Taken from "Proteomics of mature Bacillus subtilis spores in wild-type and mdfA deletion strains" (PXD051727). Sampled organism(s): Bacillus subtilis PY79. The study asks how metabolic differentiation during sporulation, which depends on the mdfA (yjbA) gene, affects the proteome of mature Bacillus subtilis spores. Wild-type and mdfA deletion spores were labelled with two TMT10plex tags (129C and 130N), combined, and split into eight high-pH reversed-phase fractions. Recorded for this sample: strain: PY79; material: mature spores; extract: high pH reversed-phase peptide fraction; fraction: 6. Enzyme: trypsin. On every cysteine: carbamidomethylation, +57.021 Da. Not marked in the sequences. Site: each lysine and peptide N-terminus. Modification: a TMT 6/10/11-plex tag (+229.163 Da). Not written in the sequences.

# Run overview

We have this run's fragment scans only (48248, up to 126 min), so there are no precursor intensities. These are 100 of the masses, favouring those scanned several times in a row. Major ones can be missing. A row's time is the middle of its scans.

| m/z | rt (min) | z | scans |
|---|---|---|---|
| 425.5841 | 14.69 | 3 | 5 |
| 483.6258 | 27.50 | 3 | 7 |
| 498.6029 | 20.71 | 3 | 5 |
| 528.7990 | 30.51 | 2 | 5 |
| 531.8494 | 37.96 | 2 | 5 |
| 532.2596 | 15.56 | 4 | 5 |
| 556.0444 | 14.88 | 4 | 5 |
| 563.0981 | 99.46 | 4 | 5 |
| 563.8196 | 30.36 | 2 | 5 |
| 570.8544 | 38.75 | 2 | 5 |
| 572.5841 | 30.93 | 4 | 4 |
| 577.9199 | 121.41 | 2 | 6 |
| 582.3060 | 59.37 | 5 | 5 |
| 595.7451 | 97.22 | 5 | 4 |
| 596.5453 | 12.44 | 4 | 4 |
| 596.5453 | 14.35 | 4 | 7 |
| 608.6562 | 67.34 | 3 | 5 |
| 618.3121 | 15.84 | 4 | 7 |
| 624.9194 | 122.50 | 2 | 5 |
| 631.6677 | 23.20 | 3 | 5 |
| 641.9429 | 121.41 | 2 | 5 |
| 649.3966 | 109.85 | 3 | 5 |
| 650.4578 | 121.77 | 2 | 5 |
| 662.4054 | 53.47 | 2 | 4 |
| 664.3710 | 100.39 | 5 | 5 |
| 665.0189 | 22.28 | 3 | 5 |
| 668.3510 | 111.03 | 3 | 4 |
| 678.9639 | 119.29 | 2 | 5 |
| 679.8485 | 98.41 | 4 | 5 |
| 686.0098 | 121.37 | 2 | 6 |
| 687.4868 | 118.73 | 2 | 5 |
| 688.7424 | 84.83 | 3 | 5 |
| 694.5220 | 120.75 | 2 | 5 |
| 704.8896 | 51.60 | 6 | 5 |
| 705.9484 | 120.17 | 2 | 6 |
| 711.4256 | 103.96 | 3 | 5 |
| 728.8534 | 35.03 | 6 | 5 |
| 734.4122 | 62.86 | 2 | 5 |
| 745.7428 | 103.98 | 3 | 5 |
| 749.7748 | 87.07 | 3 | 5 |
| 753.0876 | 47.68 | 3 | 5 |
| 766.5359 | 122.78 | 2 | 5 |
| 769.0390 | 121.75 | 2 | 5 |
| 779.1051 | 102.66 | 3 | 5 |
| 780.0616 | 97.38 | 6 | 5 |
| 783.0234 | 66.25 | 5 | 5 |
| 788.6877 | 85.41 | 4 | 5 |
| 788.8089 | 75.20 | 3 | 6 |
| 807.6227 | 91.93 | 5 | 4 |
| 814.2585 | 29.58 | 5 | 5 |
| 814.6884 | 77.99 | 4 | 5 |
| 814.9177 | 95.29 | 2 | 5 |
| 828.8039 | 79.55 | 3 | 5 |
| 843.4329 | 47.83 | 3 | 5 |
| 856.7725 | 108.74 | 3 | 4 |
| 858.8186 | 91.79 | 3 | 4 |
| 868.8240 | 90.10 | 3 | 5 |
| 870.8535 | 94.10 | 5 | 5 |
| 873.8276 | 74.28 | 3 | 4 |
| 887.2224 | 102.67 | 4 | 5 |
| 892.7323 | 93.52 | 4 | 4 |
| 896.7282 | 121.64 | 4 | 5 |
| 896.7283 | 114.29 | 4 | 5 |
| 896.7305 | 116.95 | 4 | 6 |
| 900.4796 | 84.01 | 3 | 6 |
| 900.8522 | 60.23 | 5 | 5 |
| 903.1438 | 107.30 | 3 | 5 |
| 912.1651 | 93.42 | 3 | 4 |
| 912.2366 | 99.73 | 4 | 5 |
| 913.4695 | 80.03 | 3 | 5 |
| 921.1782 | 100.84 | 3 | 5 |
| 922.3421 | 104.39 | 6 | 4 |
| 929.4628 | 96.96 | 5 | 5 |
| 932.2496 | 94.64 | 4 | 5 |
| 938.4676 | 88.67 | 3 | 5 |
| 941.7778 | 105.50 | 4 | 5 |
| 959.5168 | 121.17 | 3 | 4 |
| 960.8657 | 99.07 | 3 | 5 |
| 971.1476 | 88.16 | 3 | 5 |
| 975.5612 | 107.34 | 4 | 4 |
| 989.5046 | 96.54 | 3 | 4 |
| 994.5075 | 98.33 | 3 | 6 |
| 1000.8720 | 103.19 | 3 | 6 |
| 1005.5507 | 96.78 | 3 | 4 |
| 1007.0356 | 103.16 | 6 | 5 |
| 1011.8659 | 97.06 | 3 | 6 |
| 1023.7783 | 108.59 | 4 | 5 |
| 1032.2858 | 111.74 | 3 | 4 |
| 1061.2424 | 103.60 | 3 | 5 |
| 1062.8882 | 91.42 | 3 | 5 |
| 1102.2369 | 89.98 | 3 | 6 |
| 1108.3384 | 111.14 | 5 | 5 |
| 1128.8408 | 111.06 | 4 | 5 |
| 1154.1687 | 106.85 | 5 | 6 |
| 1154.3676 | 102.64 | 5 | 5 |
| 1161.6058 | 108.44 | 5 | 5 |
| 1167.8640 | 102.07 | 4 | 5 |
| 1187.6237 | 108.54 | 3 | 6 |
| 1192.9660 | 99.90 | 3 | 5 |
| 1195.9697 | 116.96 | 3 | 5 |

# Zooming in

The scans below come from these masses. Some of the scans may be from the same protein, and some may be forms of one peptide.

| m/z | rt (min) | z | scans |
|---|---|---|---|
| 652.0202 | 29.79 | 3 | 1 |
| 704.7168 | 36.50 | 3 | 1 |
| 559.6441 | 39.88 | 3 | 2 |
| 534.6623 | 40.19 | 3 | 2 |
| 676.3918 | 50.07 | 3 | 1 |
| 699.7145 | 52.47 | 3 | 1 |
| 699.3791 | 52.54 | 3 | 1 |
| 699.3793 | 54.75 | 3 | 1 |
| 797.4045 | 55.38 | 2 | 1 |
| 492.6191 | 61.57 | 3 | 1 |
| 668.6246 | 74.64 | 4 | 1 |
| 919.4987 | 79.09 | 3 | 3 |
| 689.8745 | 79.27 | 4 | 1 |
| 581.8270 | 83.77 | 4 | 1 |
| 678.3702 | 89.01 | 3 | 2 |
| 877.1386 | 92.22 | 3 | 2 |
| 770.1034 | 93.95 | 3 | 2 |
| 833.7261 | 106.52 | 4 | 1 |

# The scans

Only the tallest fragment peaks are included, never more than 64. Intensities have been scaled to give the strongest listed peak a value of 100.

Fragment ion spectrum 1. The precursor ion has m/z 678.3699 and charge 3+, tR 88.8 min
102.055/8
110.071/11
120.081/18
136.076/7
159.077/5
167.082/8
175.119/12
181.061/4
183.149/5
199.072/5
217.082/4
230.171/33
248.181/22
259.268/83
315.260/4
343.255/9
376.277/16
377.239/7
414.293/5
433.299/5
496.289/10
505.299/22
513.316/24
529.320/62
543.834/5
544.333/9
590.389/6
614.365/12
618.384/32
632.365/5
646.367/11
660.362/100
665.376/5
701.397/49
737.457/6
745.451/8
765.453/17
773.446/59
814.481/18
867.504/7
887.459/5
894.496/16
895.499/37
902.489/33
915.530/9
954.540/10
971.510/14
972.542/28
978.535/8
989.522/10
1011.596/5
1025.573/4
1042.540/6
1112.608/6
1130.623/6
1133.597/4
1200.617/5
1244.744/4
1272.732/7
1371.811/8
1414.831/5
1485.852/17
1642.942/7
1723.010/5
Assigned peaks:
- 102.055: immonium E
- 159.077: int. SA
- 175.119: y1
- 199.072: int. ES-H2O
- 217.082: int. ES
- 230.171: whole tag
- 315.260: a1
- 343.255: b1
- 414.293: b2
- 496.289: y4-NH3
- 513.316: y4
- 529.320: b3
- 614.365: y5
- 632.365: a4
- 660.362: b4
- 701.397: y6
- 745.451: a5
- 773.446: b5
- 814.481: y7
- 902.489: b6
- 915.530: y8
- 954.540: y9-H2O
- 971.510: b7-H2O
- 972.542: y9
- 989.522: b7
- 1025.573: y10-H2O
- 1042.540: b8-H2O
- 1112.608: y11-H2O
- 1130.623: y11
- 1200.617: b10-H2O
Match: IADMLESAGTLSTPLQR isolated at M+1 (firm)
Source protein: Calcium-transporting ATPase (yloB, O34431)

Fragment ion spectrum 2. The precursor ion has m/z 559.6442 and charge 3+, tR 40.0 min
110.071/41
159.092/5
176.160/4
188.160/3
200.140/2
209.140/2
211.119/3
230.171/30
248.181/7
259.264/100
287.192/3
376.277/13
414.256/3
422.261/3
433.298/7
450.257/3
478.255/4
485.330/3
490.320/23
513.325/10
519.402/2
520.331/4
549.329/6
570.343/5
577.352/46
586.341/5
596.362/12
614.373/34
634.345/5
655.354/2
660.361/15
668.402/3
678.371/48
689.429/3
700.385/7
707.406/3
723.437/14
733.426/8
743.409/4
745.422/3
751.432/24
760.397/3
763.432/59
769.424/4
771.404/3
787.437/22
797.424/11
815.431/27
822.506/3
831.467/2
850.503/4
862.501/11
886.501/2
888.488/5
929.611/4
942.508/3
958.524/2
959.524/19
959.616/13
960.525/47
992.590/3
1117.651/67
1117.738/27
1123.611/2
Assigned peaks:
- 110.071: immonium H
- 159.092: immonium W
- 230.171: whole tag
- 376.277: y1
- 414.256: b2-CH4SO
- 433.298: y2
- 450.257: a2
- 478.255: b2
- 490.320: y3
- 513.325: b3-CH4SO
- 549.329: a3
- 577.352: y4
- 614.373: b4-CH4SO
- 660.361: b4-H2O
- 678.371: b4
- 745.422: y5-H2O
- 751.432: b5-CH4SO
- 763.432: y5
- 787.437: a5
- 797.424: b5-H2O
- 815.431: b5
- 850.503: b6-CH4SO
- 862.501: y6
- 1123.611: b8-CH4SO
Match: M[Oxidation]TVTHVWSGGK (firm)
Source protein: Calcium-transporting ATPase (yloB, O34431)

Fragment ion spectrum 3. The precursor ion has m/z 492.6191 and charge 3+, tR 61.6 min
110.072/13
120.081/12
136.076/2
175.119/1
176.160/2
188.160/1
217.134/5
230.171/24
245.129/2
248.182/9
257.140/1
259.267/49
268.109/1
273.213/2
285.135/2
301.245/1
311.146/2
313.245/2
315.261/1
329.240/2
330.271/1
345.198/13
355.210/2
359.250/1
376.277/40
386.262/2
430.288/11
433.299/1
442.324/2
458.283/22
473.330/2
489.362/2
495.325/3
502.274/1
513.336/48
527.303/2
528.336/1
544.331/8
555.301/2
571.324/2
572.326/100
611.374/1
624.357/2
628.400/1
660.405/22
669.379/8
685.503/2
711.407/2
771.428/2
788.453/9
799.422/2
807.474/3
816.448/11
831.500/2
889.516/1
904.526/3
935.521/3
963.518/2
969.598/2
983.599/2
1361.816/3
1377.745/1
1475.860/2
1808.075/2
Assigned peaks:
- 110.072: immonium H
- 120.081: immonium F
- 217.134: int. PF-CO
- 230.171: whole tag
- 245.129: int. PF
- 257.140: int. FH-CO
- 285.135: int. FH
- 345.198: b1
- 359.250: y1-NH3
- 376.277: y1
- 430.288: a2
- 458.283: b2
- 495.325: y2-H2O
- 513.336: y2
- 544.331: a3
- 555.301: b3-NH3
- 572.326: b3
- 660.405: y3
- 669.379: b4
- 788.453: a5
- 799.422: b5-NH3
- 807.474: y4
- 816.448: b5
- 904.526: y5
- 935.521: a6
- 963.518: b6
Match: DINPFFHK (firm)
Source protein: ESX secretion system protein YukC (yukC, P71070)

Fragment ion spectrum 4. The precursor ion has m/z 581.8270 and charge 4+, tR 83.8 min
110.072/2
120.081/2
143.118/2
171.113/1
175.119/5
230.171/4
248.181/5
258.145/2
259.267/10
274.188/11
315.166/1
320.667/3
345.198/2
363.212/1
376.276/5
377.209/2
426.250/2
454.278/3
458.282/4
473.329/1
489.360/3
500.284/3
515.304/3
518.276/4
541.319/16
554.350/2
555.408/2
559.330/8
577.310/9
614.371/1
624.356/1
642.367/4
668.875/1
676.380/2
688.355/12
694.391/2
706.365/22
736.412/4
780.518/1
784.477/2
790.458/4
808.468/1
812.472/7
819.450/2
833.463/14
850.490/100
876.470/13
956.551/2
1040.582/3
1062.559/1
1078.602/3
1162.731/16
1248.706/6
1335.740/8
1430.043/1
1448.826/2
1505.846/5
Assigned peaks:
- 143.118: int. LG-CO
- 171.113: int. LG
- 175.119: y1
- 230.171: whole tag
- 258.145: int. GLS
- 274.188: y2
- 315.166: int. GLSG
- 345.198: b1
- 458.282: b2
- 500.284: y4
- 541.319: b3-H2O
- 559.330: b3
- 577.310: int. PPRPE
- 642.367: b4-CH4SO
- 676.380: int. PPRPEV
- 688.355: b4-H2O
- 706.365: b4
- 736.412: y6-NH3
- 812.472: b6-CH4SO
- 819.450: b5
- 833.463: y7-NH3
- 850.490: y7
- 876.470: b6
- 1078.602: y9
- 1248.706: y11
- 1335.740: y12
- 1448.826: y13
- 1505.846: y14
Match: DLTM[Oxidation]LGLSGIIDPPRPEVR (firm)
Source protein: Calcium-transporting ATPase (yloB, O34431)

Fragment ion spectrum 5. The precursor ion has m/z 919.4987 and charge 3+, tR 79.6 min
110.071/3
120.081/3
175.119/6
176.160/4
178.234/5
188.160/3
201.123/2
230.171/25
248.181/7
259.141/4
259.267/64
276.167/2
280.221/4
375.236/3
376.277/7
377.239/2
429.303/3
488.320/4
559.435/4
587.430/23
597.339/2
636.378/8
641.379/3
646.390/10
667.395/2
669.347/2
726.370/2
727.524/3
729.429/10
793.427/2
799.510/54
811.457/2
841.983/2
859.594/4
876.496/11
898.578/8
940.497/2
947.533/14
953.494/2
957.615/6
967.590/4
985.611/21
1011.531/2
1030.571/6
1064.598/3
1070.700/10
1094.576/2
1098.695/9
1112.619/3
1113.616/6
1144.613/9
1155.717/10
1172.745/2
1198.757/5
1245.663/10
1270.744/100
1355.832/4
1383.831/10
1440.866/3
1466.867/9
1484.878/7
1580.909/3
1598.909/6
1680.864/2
Assigned peaks:
- 120.081: immonium F
- 175.119: y1
- 201.123: int. SL
- 230.171: whole tag
- 259.141: y2-NH3
- 276.167: y2
- 375.236: y3
- 488.320: y4
- 559.435: a1
- 587.430: b1
- 646.390: y6
- 729.429: y7-CH4SO
- 793.427: y7
- 799.510: b3
- 876.496: y8-CH4SO
- 898.578: b4
- 940.497: y8
- 947.533: y9-CH4SO
- 957.615: a5
- 985.611: b5
- 1011.531: y9
- 1070.700: a6
- 1094.576: y10-CH4SO
- 1098.695: b6
- 1155.717: b7
- 1270.744: b8
- 1355.832: a9
- 1383.831: b9
- 1466.867: b10-H2O
- 1484.878: b10
- 1580.909: b11-H2O
- 1598.909: b11
Match: KPDVSLGDITNM[Oxidation]AFM[Oxidation]GTIVTR (firm)
Source protein: Calcium-transporting ATPase (yloB, O34431)

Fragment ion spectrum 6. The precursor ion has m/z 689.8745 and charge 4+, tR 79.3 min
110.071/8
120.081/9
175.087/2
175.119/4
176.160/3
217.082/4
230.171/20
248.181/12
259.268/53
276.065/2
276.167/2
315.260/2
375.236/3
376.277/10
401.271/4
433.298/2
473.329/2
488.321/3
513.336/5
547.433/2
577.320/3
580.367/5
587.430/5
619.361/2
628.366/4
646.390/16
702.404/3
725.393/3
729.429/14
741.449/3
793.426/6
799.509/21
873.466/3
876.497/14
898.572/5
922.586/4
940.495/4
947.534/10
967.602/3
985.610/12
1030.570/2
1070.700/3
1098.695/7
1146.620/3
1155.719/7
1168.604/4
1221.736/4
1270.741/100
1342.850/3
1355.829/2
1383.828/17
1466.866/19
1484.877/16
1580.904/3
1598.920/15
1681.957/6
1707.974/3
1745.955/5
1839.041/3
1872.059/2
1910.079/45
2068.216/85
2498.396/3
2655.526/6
The same neutral mass as scan 5, at another charge and at about the same time. Shared peaks include that scan's b11, y1, y2, y3, y4, y6, y7 and y8.
Assigned peaks:
- 120.081: immonium F
- 175.119: y1
- 230.171: whole tag
- 276.167: y2
- 375.236: y3
- 488.321: y4
- 587.430: b1
- 646.390: y6
- 729.429: y7-CH4SO
- 793.426: y7
- 799.509: b3
- 876.497: y8-CH4SO
- 898.572: b4
- 940.495: y8
- 947.534: y9-CH4SO
- 967.602: b5-H2O
- 985.610: b5
- 1070.700: a6
- 1098.695: b6
- 1155.719: b7
- 1270.741: b8
- 1355.829: a9
- 1383.828: b9
- 1466.866: b10-H2O
- 1484.877: b10
- 1580.904: b11-H2O
- 1598.920: b11
- 1681.957: b12-CH4SO
- 1745.955: b12
Match: KPDVSLGDITNM[Oxidation]AFM[Oxidation]GTIVTR (firm)
Source protein: Calcium-transporting ATPase (yloB, O34431)

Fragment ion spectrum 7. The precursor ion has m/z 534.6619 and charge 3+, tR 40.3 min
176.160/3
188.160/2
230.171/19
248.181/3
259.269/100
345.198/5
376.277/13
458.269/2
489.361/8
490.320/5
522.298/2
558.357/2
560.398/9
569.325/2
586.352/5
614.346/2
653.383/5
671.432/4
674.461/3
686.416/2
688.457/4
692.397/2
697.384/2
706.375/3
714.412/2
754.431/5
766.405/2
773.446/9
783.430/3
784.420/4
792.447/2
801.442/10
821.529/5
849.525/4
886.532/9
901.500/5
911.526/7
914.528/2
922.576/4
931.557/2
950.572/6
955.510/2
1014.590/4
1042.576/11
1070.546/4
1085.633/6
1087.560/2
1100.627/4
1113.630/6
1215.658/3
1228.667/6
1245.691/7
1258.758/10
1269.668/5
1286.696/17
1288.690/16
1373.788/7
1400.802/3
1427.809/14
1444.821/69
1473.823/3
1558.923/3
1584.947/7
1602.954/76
Assigned peaks:
- 230.171: whole tag
- 376.277: y1
- 489.361: y2
- 558.357: a3
- 560.398: y3
- 569.325: b3-NH3
- 586.352: b3
- 671.432: y4-NH3
- 686.416: a4
- 688.457: y4
- 697.384: b4-NH3
- 714.412: b4
- 773.446: a5
- 783.430: b5-H2O
- 784.420: b5-NH3
- 801.442: b5
- 886.532: a6
- 914.528: b6
- 1085.633: a8
- 1113.630: b8
Match: RAEQSLQALK (firm)
Source protein: Calcium-transporting ATPase (yloB, O34431)

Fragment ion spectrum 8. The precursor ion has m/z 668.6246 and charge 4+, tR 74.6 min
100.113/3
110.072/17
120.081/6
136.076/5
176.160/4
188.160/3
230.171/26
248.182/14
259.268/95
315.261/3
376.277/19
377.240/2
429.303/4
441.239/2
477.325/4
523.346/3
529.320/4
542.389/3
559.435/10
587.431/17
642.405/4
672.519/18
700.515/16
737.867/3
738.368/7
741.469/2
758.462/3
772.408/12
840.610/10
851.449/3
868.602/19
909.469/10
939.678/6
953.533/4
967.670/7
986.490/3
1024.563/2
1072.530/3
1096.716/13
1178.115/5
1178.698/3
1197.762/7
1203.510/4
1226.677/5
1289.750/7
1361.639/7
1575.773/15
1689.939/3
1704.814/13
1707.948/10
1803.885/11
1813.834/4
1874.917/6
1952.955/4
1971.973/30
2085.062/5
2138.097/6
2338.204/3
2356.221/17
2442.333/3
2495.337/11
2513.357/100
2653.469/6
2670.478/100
Assigned peaks: no assignments
Match: unidentified

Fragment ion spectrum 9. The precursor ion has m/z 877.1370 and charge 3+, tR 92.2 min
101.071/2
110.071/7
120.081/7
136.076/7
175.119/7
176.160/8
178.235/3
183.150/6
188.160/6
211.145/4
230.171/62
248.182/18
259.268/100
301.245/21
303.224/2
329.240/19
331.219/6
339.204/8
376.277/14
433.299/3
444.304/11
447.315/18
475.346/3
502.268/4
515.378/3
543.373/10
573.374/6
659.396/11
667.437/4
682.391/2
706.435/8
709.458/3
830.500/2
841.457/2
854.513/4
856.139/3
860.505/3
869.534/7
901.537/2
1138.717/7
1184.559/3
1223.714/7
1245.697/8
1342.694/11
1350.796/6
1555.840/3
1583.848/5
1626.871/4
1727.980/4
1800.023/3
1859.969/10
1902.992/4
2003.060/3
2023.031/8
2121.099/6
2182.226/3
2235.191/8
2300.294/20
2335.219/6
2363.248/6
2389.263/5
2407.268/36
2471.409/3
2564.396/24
Assigned peaks:
- 101.071: immonium Q
- 120.081: immonium F
- 136.076: immonium Y
- 175.119: y1
- 230.171: whole tag
- 303.224: a1
- 331.219: b1
- 444.304: b2
- 515.378: a3
- 543.373: b3
- 573.374: y5
- 706.435: b4
- 854.513: y8-CH4SO
- 860.505: b6
- 1223.714: y11-CH4SO
- 1342.694: b10
- 1555.840: a12
- 1583.848: b12
- 1859.969: y17-CH4SO
- 2023.031: y18-CH4SO
- 2235.191: y20-CH4SO
Match: TLVYPGFPTDLQQPM[Oxidation]TALLTR with a sodium ion in place of a proton (+21.982 Da) (unlocalised) (tentative)
Source protein: UDP-N-acetylglucosamine 1-carboxyvinyltransferase 2 (murAB, P19670), if the peptide is right

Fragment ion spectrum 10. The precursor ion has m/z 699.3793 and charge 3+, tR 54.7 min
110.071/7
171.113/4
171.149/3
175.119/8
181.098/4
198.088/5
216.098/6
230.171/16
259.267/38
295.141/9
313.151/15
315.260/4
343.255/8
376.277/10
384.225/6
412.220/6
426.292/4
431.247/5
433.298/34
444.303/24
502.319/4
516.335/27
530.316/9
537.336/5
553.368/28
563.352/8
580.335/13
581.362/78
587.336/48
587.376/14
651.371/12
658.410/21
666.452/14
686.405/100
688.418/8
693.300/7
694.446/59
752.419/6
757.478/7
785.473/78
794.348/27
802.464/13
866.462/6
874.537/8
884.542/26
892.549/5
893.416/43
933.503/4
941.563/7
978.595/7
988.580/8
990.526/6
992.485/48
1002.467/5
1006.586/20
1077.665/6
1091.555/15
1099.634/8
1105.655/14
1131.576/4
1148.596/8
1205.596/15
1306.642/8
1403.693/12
Assigned peaks:
- 198.088: int. GTG-H2O
- 216.098: int. GTG
- 230.171: whole tag
- 376.277: y1
- 431.247: b3
- 433.298: y2
- 502.319: a4
- 516.335: y3-CH4SO
- 530.316: b4
- 580.335: y3
- 587.336: b5
- 587.376: y4-CH4SO
- 651.371: y4
- 658.410: a6
- 686.405: b6
- 688.418: y5-CH4SO
- 752.419: y5
- 757.478: a7
- 785.473: b7
- 802.464: y6-CH4SO
- 866.462: y6
- 884.542: b8
- 933.503: y7-CH4SO
- 941.563: b9
- 990.526: y8-CH4SO
- 1099.634: b11
- 1148.596: y10-CH4SO
Match: GSGVGVVVGTGMNTAM[Oxidation]GK (firm)
Source protein: Calcium-transporting ATPase (yloB, O34431)
Probably co-isolated: ITHLPTNVVVTCQTER [z=3] - y1 175.119, b2 444.303, b3 581.362, y5 693.300, b4 694.446, y6 794.348, b6 892.549, y7 893.416, y8 992.485, b7 1006.586, y9 1091.555, b8 1105.655, y10 1205.596, y11 1306.642, y12 1403.693

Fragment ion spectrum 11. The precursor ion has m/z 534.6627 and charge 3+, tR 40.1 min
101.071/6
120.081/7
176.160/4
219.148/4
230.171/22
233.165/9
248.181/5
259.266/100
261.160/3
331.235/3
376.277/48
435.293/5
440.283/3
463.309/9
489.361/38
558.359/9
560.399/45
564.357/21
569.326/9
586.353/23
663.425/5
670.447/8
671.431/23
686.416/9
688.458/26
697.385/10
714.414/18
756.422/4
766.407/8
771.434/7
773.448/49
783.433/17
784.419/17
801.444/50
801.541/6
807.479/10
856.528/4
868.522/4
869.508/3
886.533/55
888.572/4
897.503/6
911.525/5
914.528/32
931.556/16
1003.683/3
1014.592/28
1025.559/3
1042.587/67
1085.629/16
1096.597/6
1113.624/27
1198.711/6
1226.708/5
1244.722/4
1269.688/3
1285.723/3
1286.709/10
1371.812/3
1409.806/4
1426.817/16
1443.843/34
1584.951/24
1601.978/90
The same precursor as scan 7 and at about the same time. Recurring here: scan 7's b4, b5, b6, b8, y1, y2, y3 and y4.
Assigned peaks:
- 101.071: immonium Q
- 230.171: whole tag
- 376.277: y1
- 440.283: b2-NH3
- 489.361: y2
- 558.359: a3
- 560.399: y3
- 569.326: b3-NH3
- 586.353: b3
- 670.447: y4-H2O
- 671.431: y4-NH3
- 686.416: a4
- 688.458: y4
- 697.385: b4-NH3
- 714.414: b4
- 773.448: a5
- 783.433: b5-H2O
- 784.419: b5-NH3
- 801.444: b5
- 801.541: y5
- 886.533: a6
- 888.572: y6
- 897.503: b6-NH3
- 914.528: b6
- 1014.592: a7
- 1025.559: b7-NH3
- 1042.587: b7
- 1085.629: a8
- 1096.597: b8-NH3
- 1113.624: b8
- 1198.711: y9-H2O
- 1226.708: b9
- 1601.978: precursor
Match: RAEQSLQALK (firm)
Source protein: Calcium-transporting ATPase (yloB, O34431)

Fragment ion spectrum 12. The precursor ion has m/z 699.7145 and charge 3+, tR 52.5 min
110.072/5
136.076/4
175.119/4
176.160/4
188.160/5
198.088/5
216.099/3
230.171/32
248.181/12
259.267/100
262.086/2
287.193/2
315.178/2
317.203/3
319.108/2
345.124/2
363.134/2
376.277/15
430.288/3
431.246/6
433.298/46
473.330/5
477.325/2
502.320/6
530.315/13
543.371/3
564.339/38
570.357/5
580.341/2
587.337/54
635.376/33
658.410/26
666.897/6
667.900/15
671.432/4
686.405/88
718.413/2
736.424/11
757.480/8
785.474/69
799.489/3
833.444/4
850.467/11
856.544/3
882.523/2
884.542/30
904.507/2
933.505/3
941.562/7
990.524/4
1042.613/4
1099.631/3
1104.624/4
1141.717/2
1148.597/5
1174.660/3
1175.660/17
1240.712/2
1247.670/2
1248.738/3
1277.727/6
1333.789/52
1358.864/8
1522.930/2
Assigned peaks:
- 198.088: int. NT-H2O
- 216.099: int. NT
- 230.171: whole tag
- 262.086: int. M[Oxidation]N
- 287.193: b1
- 319.108: int. GM[Oxidation]N
- 345.124: int. M[Oxidation]NT-H2O
- 363.134: int. M[Oxidation]NT
- 376.277: y1
- 431.246: b3
- 433.298: y2
- 502.320: a4
- 530.315: b4
- 564.339: y3
- 587.337: b5
- 635.376: y4
- 658.410: a6
- 686.405: b6
- 718.413: y5-H2O
- 736.424: y5
- 757.480: a7
- 785.474: b7
- 833.444: y15++
- 850.467: y6
- 856.544: a8
- 884.542: b8
- 933.505: y7-CH4SO
- 941.562: b9
- 990.524: y8-CH4SO
- 1042.613: b10
- 1099.631: b11
- 1148.597: y10-CH4SO
- 1247.670: y11-CH4SO
Match: GSGVGVVVGTGM[Oxidation]NTAMGK isolated at M+1 (firm)
Source protein: Calcium-transporting ATPase (yloB, O34431)

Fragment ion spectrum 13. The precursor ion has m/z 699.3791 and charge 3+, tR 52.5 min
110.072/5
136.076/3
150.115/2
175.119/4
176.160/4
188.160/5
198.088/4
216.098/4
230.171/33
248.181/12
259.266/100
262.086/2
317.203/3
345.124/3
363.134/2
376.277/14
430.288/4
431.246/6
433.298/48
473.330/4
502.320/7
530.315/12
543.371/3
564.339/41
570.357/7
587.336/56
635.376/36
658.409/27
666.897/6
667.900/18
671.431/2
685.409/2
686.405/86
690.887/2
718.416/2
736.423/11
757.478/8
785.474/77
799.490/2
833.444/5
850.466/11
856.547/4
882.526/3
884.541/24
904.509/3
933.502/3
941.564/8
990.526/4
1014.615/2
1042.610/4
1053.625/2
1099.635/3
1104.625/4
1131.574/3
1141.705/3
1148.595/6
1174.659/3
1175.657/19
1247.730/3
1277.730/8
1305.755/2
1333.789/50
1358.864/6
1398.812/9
The same precursor as scan 10, but 2 min earlier. A modification may sit on another residue here, which would move the fragments between the two sites. The peaks in common include scan 10's b5, b6, b7, b8, b9, b11, y1 and y2.
Assigned peaks:
- 198.088: int. NT-H2O
- 216.098: int. NT
- 230.171: whole tag
- 262.086: int. M[Oxidation]N
- 345.124: int. M[Oxidation]NT-H2O
- 363.134: int. M[Oxidation]NT
- 376.277: y1
- 431.246: b3
- 433.298: y2
- 502.320: a4
- 530.315: b4
- 564.339: y3
- 587.336: b5
- 635.376: y4
- 658.409: a6
- 686.405: b6
- 718.416: y5-H2O
- 736.423: y5
- 757.478: a7
- 785.474: b7
- 833.444: y15++
- 850.466: y6
- 856.547: a8
- 884.541: b8
- 933.502: y7-CH4SO
- 941.564: b9
- 990.526: y8-CH4SO
- 1014.615: a10
- 1042.610: b10
- 1099.635: b11
- 1148.595: y10-CH4SO
Match: GSGVGVVVGTGM[Oxidation]NTAMGK (firm)
Source protein: Calcium-transporting ATPase (yloB, O34431)

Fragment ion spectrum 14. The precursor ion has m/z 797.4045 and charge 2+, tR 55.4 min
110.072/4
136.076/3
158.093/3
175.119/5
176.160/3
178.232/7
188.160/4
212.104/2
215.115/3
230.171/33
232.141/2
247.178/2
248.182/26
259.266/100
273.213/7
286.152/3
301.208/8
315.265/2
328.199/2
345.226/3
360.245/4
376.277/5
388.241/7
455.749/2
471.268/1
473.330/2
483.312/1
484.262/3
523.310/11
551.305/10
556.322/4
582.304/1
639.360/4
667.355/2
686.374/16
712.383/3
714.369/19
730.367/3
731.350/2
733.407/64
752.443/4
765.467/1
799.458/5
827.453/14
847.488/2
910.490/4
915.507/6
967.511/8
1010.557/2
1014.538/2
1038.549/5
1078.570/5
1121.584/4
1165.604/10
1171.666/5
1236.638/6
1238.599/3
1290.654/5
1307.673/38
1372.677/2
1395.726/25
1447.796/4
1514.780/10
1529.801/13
Assigned peaks:
- 136.076: immonium Y
- 158.093: y1-NH3
- 175.119: y1
- 215.115: y2-NH3
- 230.171: whole tag
- 232.141: y2
- 273.213: a1
- 301.208: b1
- 328.199: y3-NH3
- 345.226: y3
- 360.245: a2
- 388.241: b2
- 523.310: a3
- 551.305: b3
- 556.322: y6-CH4SO
- 686.374: a4
- 714.369: b4
- 799.458: a5
- 827.453: b5
- 910.490: b6-CH4SO
- 967.511: b7-CH4SO
- 1038.549: b8-CH4SO
Match: ASYYLM[Oxidation]GAM[Oxidation]LGR (firm)
Source protein: UDP-N-acetylglucosamine 1-carboxyvinyltransferase 2 (murAB, P19670)

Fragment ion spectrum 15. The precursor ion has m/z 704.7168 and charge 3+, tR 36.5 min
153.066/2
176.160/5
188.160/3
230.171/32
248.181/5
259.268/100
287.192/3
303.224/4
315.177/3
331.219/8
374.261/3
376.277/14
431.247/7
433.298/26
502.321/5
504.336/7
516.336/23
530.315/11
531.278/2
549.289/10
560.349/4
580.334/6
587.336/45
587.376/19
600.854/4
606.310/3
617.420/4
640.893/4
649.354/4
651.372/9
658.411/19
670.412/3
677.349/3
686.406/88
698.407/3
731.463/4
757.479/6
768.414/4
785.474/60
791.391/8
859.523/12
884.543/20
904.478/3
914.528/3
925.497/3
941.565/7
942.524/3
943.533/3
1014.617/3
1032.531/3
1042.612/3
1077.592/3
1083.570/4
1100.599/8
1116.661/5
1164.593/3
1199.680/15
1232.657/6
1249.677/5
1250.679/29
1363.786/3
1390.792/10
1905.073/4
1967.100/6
Relative to scan 10, the neutral mass is about 16.01 Da heavier. Recurring here: that scan's b6, b7, b8, b9, y1, y2, y3 and y4.
Assigned peaks:
- 230.171: whole tag
- 287.192: b1
- 376.277: y1
- 431.247: b3
- 433.298: y2
- 502.321: a4
- 516.336: y3-CH4SO
- 530.315: b4
- 580.334: y3
- 587.336: b5
- 587.376: y4-CH4SO
- 651.372: y4
- 658.411: a6
- 686.406: b6
- 757.479: a7
- 785.474: b7
- 884.543: b8
- 941.565: b9
- 1014.617: a10
- 1042.612: b10
- 1164.593: y10-CH4SO
Match: GSGVGVVVGTGM[Oxidation]NTAM[Oxidation]GK (good)
Source protein: Calcium-transporting ATPase (yloB, O34431)

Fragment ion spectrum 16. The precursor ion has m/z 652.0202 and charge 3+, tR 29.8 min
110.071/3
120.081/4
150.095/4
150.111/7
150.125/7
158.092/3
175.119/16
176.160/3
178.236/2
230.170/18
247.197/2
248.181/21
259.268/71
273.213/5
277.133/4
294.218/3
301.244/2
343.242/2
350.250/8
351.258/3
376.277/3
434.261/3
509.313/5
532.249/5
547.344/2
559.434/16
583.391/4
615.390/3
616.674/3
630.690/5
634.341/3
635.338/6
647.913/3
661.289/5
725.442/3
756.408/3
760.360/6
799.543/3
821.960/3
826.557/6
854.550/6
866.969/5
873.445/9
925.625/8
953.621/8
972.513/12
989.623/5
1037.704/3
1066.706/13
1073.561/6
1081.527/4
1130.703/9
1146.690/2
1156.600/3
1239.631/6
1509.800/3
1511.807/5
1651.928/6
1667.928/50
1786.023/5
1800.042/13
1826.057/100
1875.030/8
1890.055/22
Assigned peaks:
- 158.092: y1-NH3
- 175.119: y1
- 230.170: whole tag
- 294.218: b1++
- 532.249: y4
- 559.434: a1
- 630.690: precursor-CH4SO+++
- 661.289: y5
- 760.360: y6
- 873.445: y7
- 972.513: y8
- 1073.561: y9
- 1130.703: b6-CH4SO
- 1156.600: y10-CH4SO
Match: KM[Oxidation]M[Oxidation]TVIVENQDR (good)
Source protein: Calcium-transporting ATPase (yloB, O34431)

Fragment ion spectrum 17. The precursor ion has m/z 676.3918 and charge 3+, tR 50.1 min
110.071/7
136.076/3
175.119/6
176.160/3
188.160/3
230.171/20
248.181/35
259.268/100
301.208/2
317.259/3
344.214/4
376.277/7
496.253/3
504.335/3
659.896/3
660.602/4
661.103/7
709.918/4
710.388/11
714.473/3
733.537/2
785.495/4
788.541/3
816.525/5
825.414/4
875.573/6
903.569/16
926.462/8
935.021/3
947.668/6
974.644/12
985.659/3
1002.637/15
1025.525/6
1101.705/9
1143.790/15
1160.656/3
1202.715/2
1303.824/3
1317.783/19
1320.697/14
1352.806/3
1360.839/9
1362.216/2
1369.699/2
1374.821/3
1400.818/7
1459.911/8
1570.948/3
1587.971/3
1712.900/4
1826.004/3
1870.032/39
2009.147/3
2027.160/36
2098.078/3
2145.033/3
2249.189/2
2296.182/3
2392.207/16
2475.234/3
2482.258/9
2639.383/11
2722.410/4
Assigned peaks:
- 136.076: immonium Y
- 175.119: y1
- 230.171: whole tag
- 301.208: b1
- 496.253: y4
- 709.918: b10++
- 710.388: y6
- 825.414: y7
- 875.573: a5
- 903.569: b5
- 926.462: y8
- 974.644: a6
- 1002.637: b6
- 1025.525: y9
- 1101.705: b7
- 1317.783: b9
- 1369.699: y13
- 1400.818: b10-H2O
- 2027.160: precursor
Match: AKGTSVVTDTIYSAR (firm)
Source protein: UDP-N-acetylglucosamine 1-carboxyvinyltransferase 2 (murAB, P19670)

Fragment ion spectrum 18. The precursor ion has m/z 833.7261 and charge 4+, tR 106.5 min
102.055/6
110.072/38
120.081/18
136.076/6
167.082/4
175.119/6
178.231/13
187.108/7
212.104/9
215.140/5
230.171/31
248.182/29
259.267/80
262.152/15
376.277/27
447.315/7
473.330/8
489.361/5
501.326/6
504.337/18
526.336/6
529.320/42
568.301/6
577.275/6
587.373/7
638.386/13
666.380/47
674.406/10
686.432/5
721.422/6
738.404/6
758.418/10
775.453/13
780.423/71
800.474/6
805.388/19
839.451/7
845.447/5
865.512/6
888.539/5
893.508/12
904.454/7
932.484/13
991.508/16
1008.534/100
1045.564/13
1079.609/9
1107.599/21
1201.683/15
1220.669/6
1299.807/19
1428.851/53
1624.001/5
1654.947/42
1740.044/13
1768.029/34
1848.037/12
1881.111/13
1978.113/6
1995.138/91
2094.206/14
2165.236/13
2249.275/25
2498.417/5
Assigned peaks:
- 102.055: immonium E
- 230.171: whole tag
- 376.277: y1
- 447.315: y2
- 504.337: y3
- 568.301: int. PEIID
- 587.373: y4-CH4SO
- 674.406: y5-CH4SO
- 686.432: b4
- 738.404: y5
- 775.453: y6-CH4SO
- 800.474: b5
- 839.451: y6
- 888.539: y7-CH4SO
- 1220.669: y10-NH3
- 1299.807: b8
- 1428.851: b9
- 1654.947: b11
- 1740.044: a12
- 1768.029: b12
- 1881.111: b13
- 2249.275: b17-H2O
Match: TIIENAAKEPEIIDVATLLTSM[Oxidation]GAK (good)
Source protein: UDP-N-acetylglucosamine 1-carboxyvinyltransferase 2 (murAB, P19670)

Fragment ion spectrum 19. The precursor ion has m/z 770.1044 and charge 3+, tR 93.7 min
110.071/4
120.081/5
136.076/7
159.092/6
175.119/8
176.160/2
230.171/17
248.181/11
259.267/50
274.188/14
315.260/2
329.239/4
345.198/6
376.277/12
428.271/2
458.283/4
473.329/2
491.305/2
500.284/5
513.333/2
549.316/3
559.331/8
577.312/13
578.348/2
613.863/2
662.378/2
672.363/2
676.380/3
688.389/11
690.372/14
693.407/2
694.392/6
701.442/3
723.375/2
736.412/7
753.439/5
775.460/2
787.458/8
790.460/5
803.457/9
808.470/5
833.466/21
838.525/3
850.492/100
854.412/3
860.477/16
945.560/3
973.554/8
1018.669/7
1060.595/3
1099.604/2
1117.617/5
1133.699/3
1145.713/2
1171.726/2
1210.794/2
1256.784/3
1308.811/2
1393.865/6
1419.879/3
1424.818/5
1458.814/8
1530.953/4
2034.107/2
Compared with scan 4, the neutral mass is about 15.99 Da lighter. Shared peaks include that scan's b1, b2, b3, y1, y2, y4 and y7. Shifted by that mass: scan 4's b4 to 690.372, b5 to 803.457, b6 to 860.477.
Assigned peaks:
- 175.119: y1
- 230.171: whole tag
- 274.188: y2
- 345.198: b1
- 458.283: b2
- 500.284: y4
- 559.331: b3
- 577.312: int. PPRPE
- 662.378: a4
- 672.363: b4-H2O
- 676.380: int. PPRPEV
- 690.372: b4
- 736.412: y6-NH3
- 753.439: y6
- 775.460: a5
- 803.457: b5
- 833.466: y7-NH3
- 850.492: y7
- 860.477: b6
- 973.554: b7
- 1060.595: b8
- 1099.604: b9-H2O
- 1117.617: b9
- 1458.814: b12
Match: DLTMLGLSGIIDPPRPEVR (firm)
Source protein: Calcium-transporting ATPase (yloB, O34431)

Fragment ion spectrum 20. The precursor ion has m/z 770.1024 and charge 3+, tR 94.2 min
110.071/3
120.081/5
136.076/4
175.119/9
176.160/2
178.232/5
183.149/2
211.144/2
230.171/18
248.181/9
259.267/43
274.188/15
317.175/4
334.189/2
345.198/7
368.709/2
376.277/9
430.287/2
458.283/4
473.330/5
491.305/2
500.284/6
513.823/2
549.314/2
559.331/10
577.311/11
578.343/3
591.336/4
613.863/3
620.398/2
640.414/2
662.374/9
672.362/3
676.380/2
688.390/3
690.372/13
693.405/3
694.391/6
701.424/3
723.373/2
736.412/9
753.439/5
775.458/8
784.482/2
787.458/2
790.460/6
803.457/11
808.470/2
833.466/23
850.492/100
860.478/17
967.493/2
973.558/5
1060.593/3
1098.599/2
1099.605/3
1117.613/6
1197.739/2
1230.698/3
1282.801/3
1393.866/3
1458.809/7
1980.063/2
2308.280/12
Same precursor as scan 19. The peaks in common include that scan's b8, b9, b12, y1, y2, y4, y6 and y7.
Assigned peaks:
- 175.119: y1
- 230.171: whole tag
- 274.188: y2
- 345.198: b1
- 368.709: y6-NH3++
- 430.287: a2
- 458.283: b2
- 500.284: y4
- 559.331: b3
- 577.311: int. PPRPE
- 662.374: a4
- 672.362: b4-H2O
- 676.380: int. PPRPEV
- 690.372: b4
- 736.412: y6-NH3
- 753.439: y6
- 775.458: a5
- 803.457: b5
- 833.466: y7-NH3
- 850.492: y7
- 860.478: b6
- 973.558: b7
- 1060.593: b8
- 1099.605: b9-H2O
- 1117.613: b9
- 1230.698: b10
- 1458.809: b12
Match: DLTMLGLSGIIDPPRPEVR (firm)
Source protein: Calcium-transporting ATPase (yloB, O34431)

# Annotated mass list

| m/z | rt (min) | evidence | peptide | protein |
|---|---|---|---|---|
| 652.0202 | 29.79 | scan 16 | KM[Oxidation]M[Oxidation]TVIVENQDR | yloB |
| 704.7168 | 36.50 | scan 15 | GSGVGVVVGTGM[Oxidation]NTAM[Oxidation]GK | yloB |
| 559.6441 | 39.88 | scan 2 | M[Oxidation]TVTHVWSGGK | yloB |
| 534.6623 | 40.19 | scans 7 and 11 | RAEQSLQALK | yloB |
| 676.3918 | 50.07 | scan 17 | AKGTSVVTDTIYSAR | murAB |
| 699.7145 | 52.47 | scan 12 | GSGVGVVVGTGM[Oxidation]NTAMGK isolated at M+1 | yloB |
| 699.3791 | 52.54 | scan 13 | GSGVGVVVGTGM[Oxidation]NTAMGK | yloB |
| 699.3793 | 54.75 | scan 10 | GSGVGVVVGTGMNTAM[Oxidation]GK | yloB |
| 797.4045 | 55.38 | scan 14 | ASYYLM[Oxidation]GAM[Oxidation]LGR | murAB |
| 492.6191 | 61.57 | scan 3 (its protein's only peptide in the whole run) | DINPFFHK | yukC (rests on one peptide) |
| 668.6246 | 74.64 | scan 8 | unassigned | - |
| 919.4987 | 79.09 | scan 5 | KPDVSLGDITNM[Oxidation]AFM[Oxidation]GTIVTR | yloB |
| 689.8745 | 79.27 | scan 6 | KPDVSLGDITNM[Oxidation]AFM[Oxidation]GTIVTR | yloB |
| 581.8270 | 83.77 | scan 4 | DLTM[Oxidation]LGLSGIIDPPRPEVR | yloB |
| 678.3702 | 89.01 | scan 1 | IADMLESAGTLSTPLQR isolated at M+1 | yloB |
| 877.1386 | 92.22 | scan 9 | TLVYPGFPTDLQQPM[Oxidation]TALLTR, carrying a sodium ion in place of a proton (+21.982 Da) at an undetermined site (only a guess) | murAB, if the peptide is right |
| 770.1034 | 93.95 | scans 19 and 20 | DLTMLGLSGIIDPPRPEVR | yloB |
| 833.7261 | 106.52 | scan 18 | TIIENAAKEPEIIDVATLLTSM[Oxidation]GAK | murAB |

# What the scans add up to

- Scans 1, 2, 4, 5, 6, 7, 10, 11, 12, 13, 15, 16, 19 and 20: 7 peptides of Calcium-transporting ATPase (yloB, O34431). These scans cover residues 100-109, 181-236, 336-346, 440-451 and 524-542 of its 890 residues.
- Scans 14, 17 and 18: 3 peptides of UDP-N-acetylglucosamine 1-carboxyvinyltransferase 2 (murAB, P19670). These scans cover residues 93-104, 180-204 and 317-331 of its 429 residues. Scan 9 may belong here too.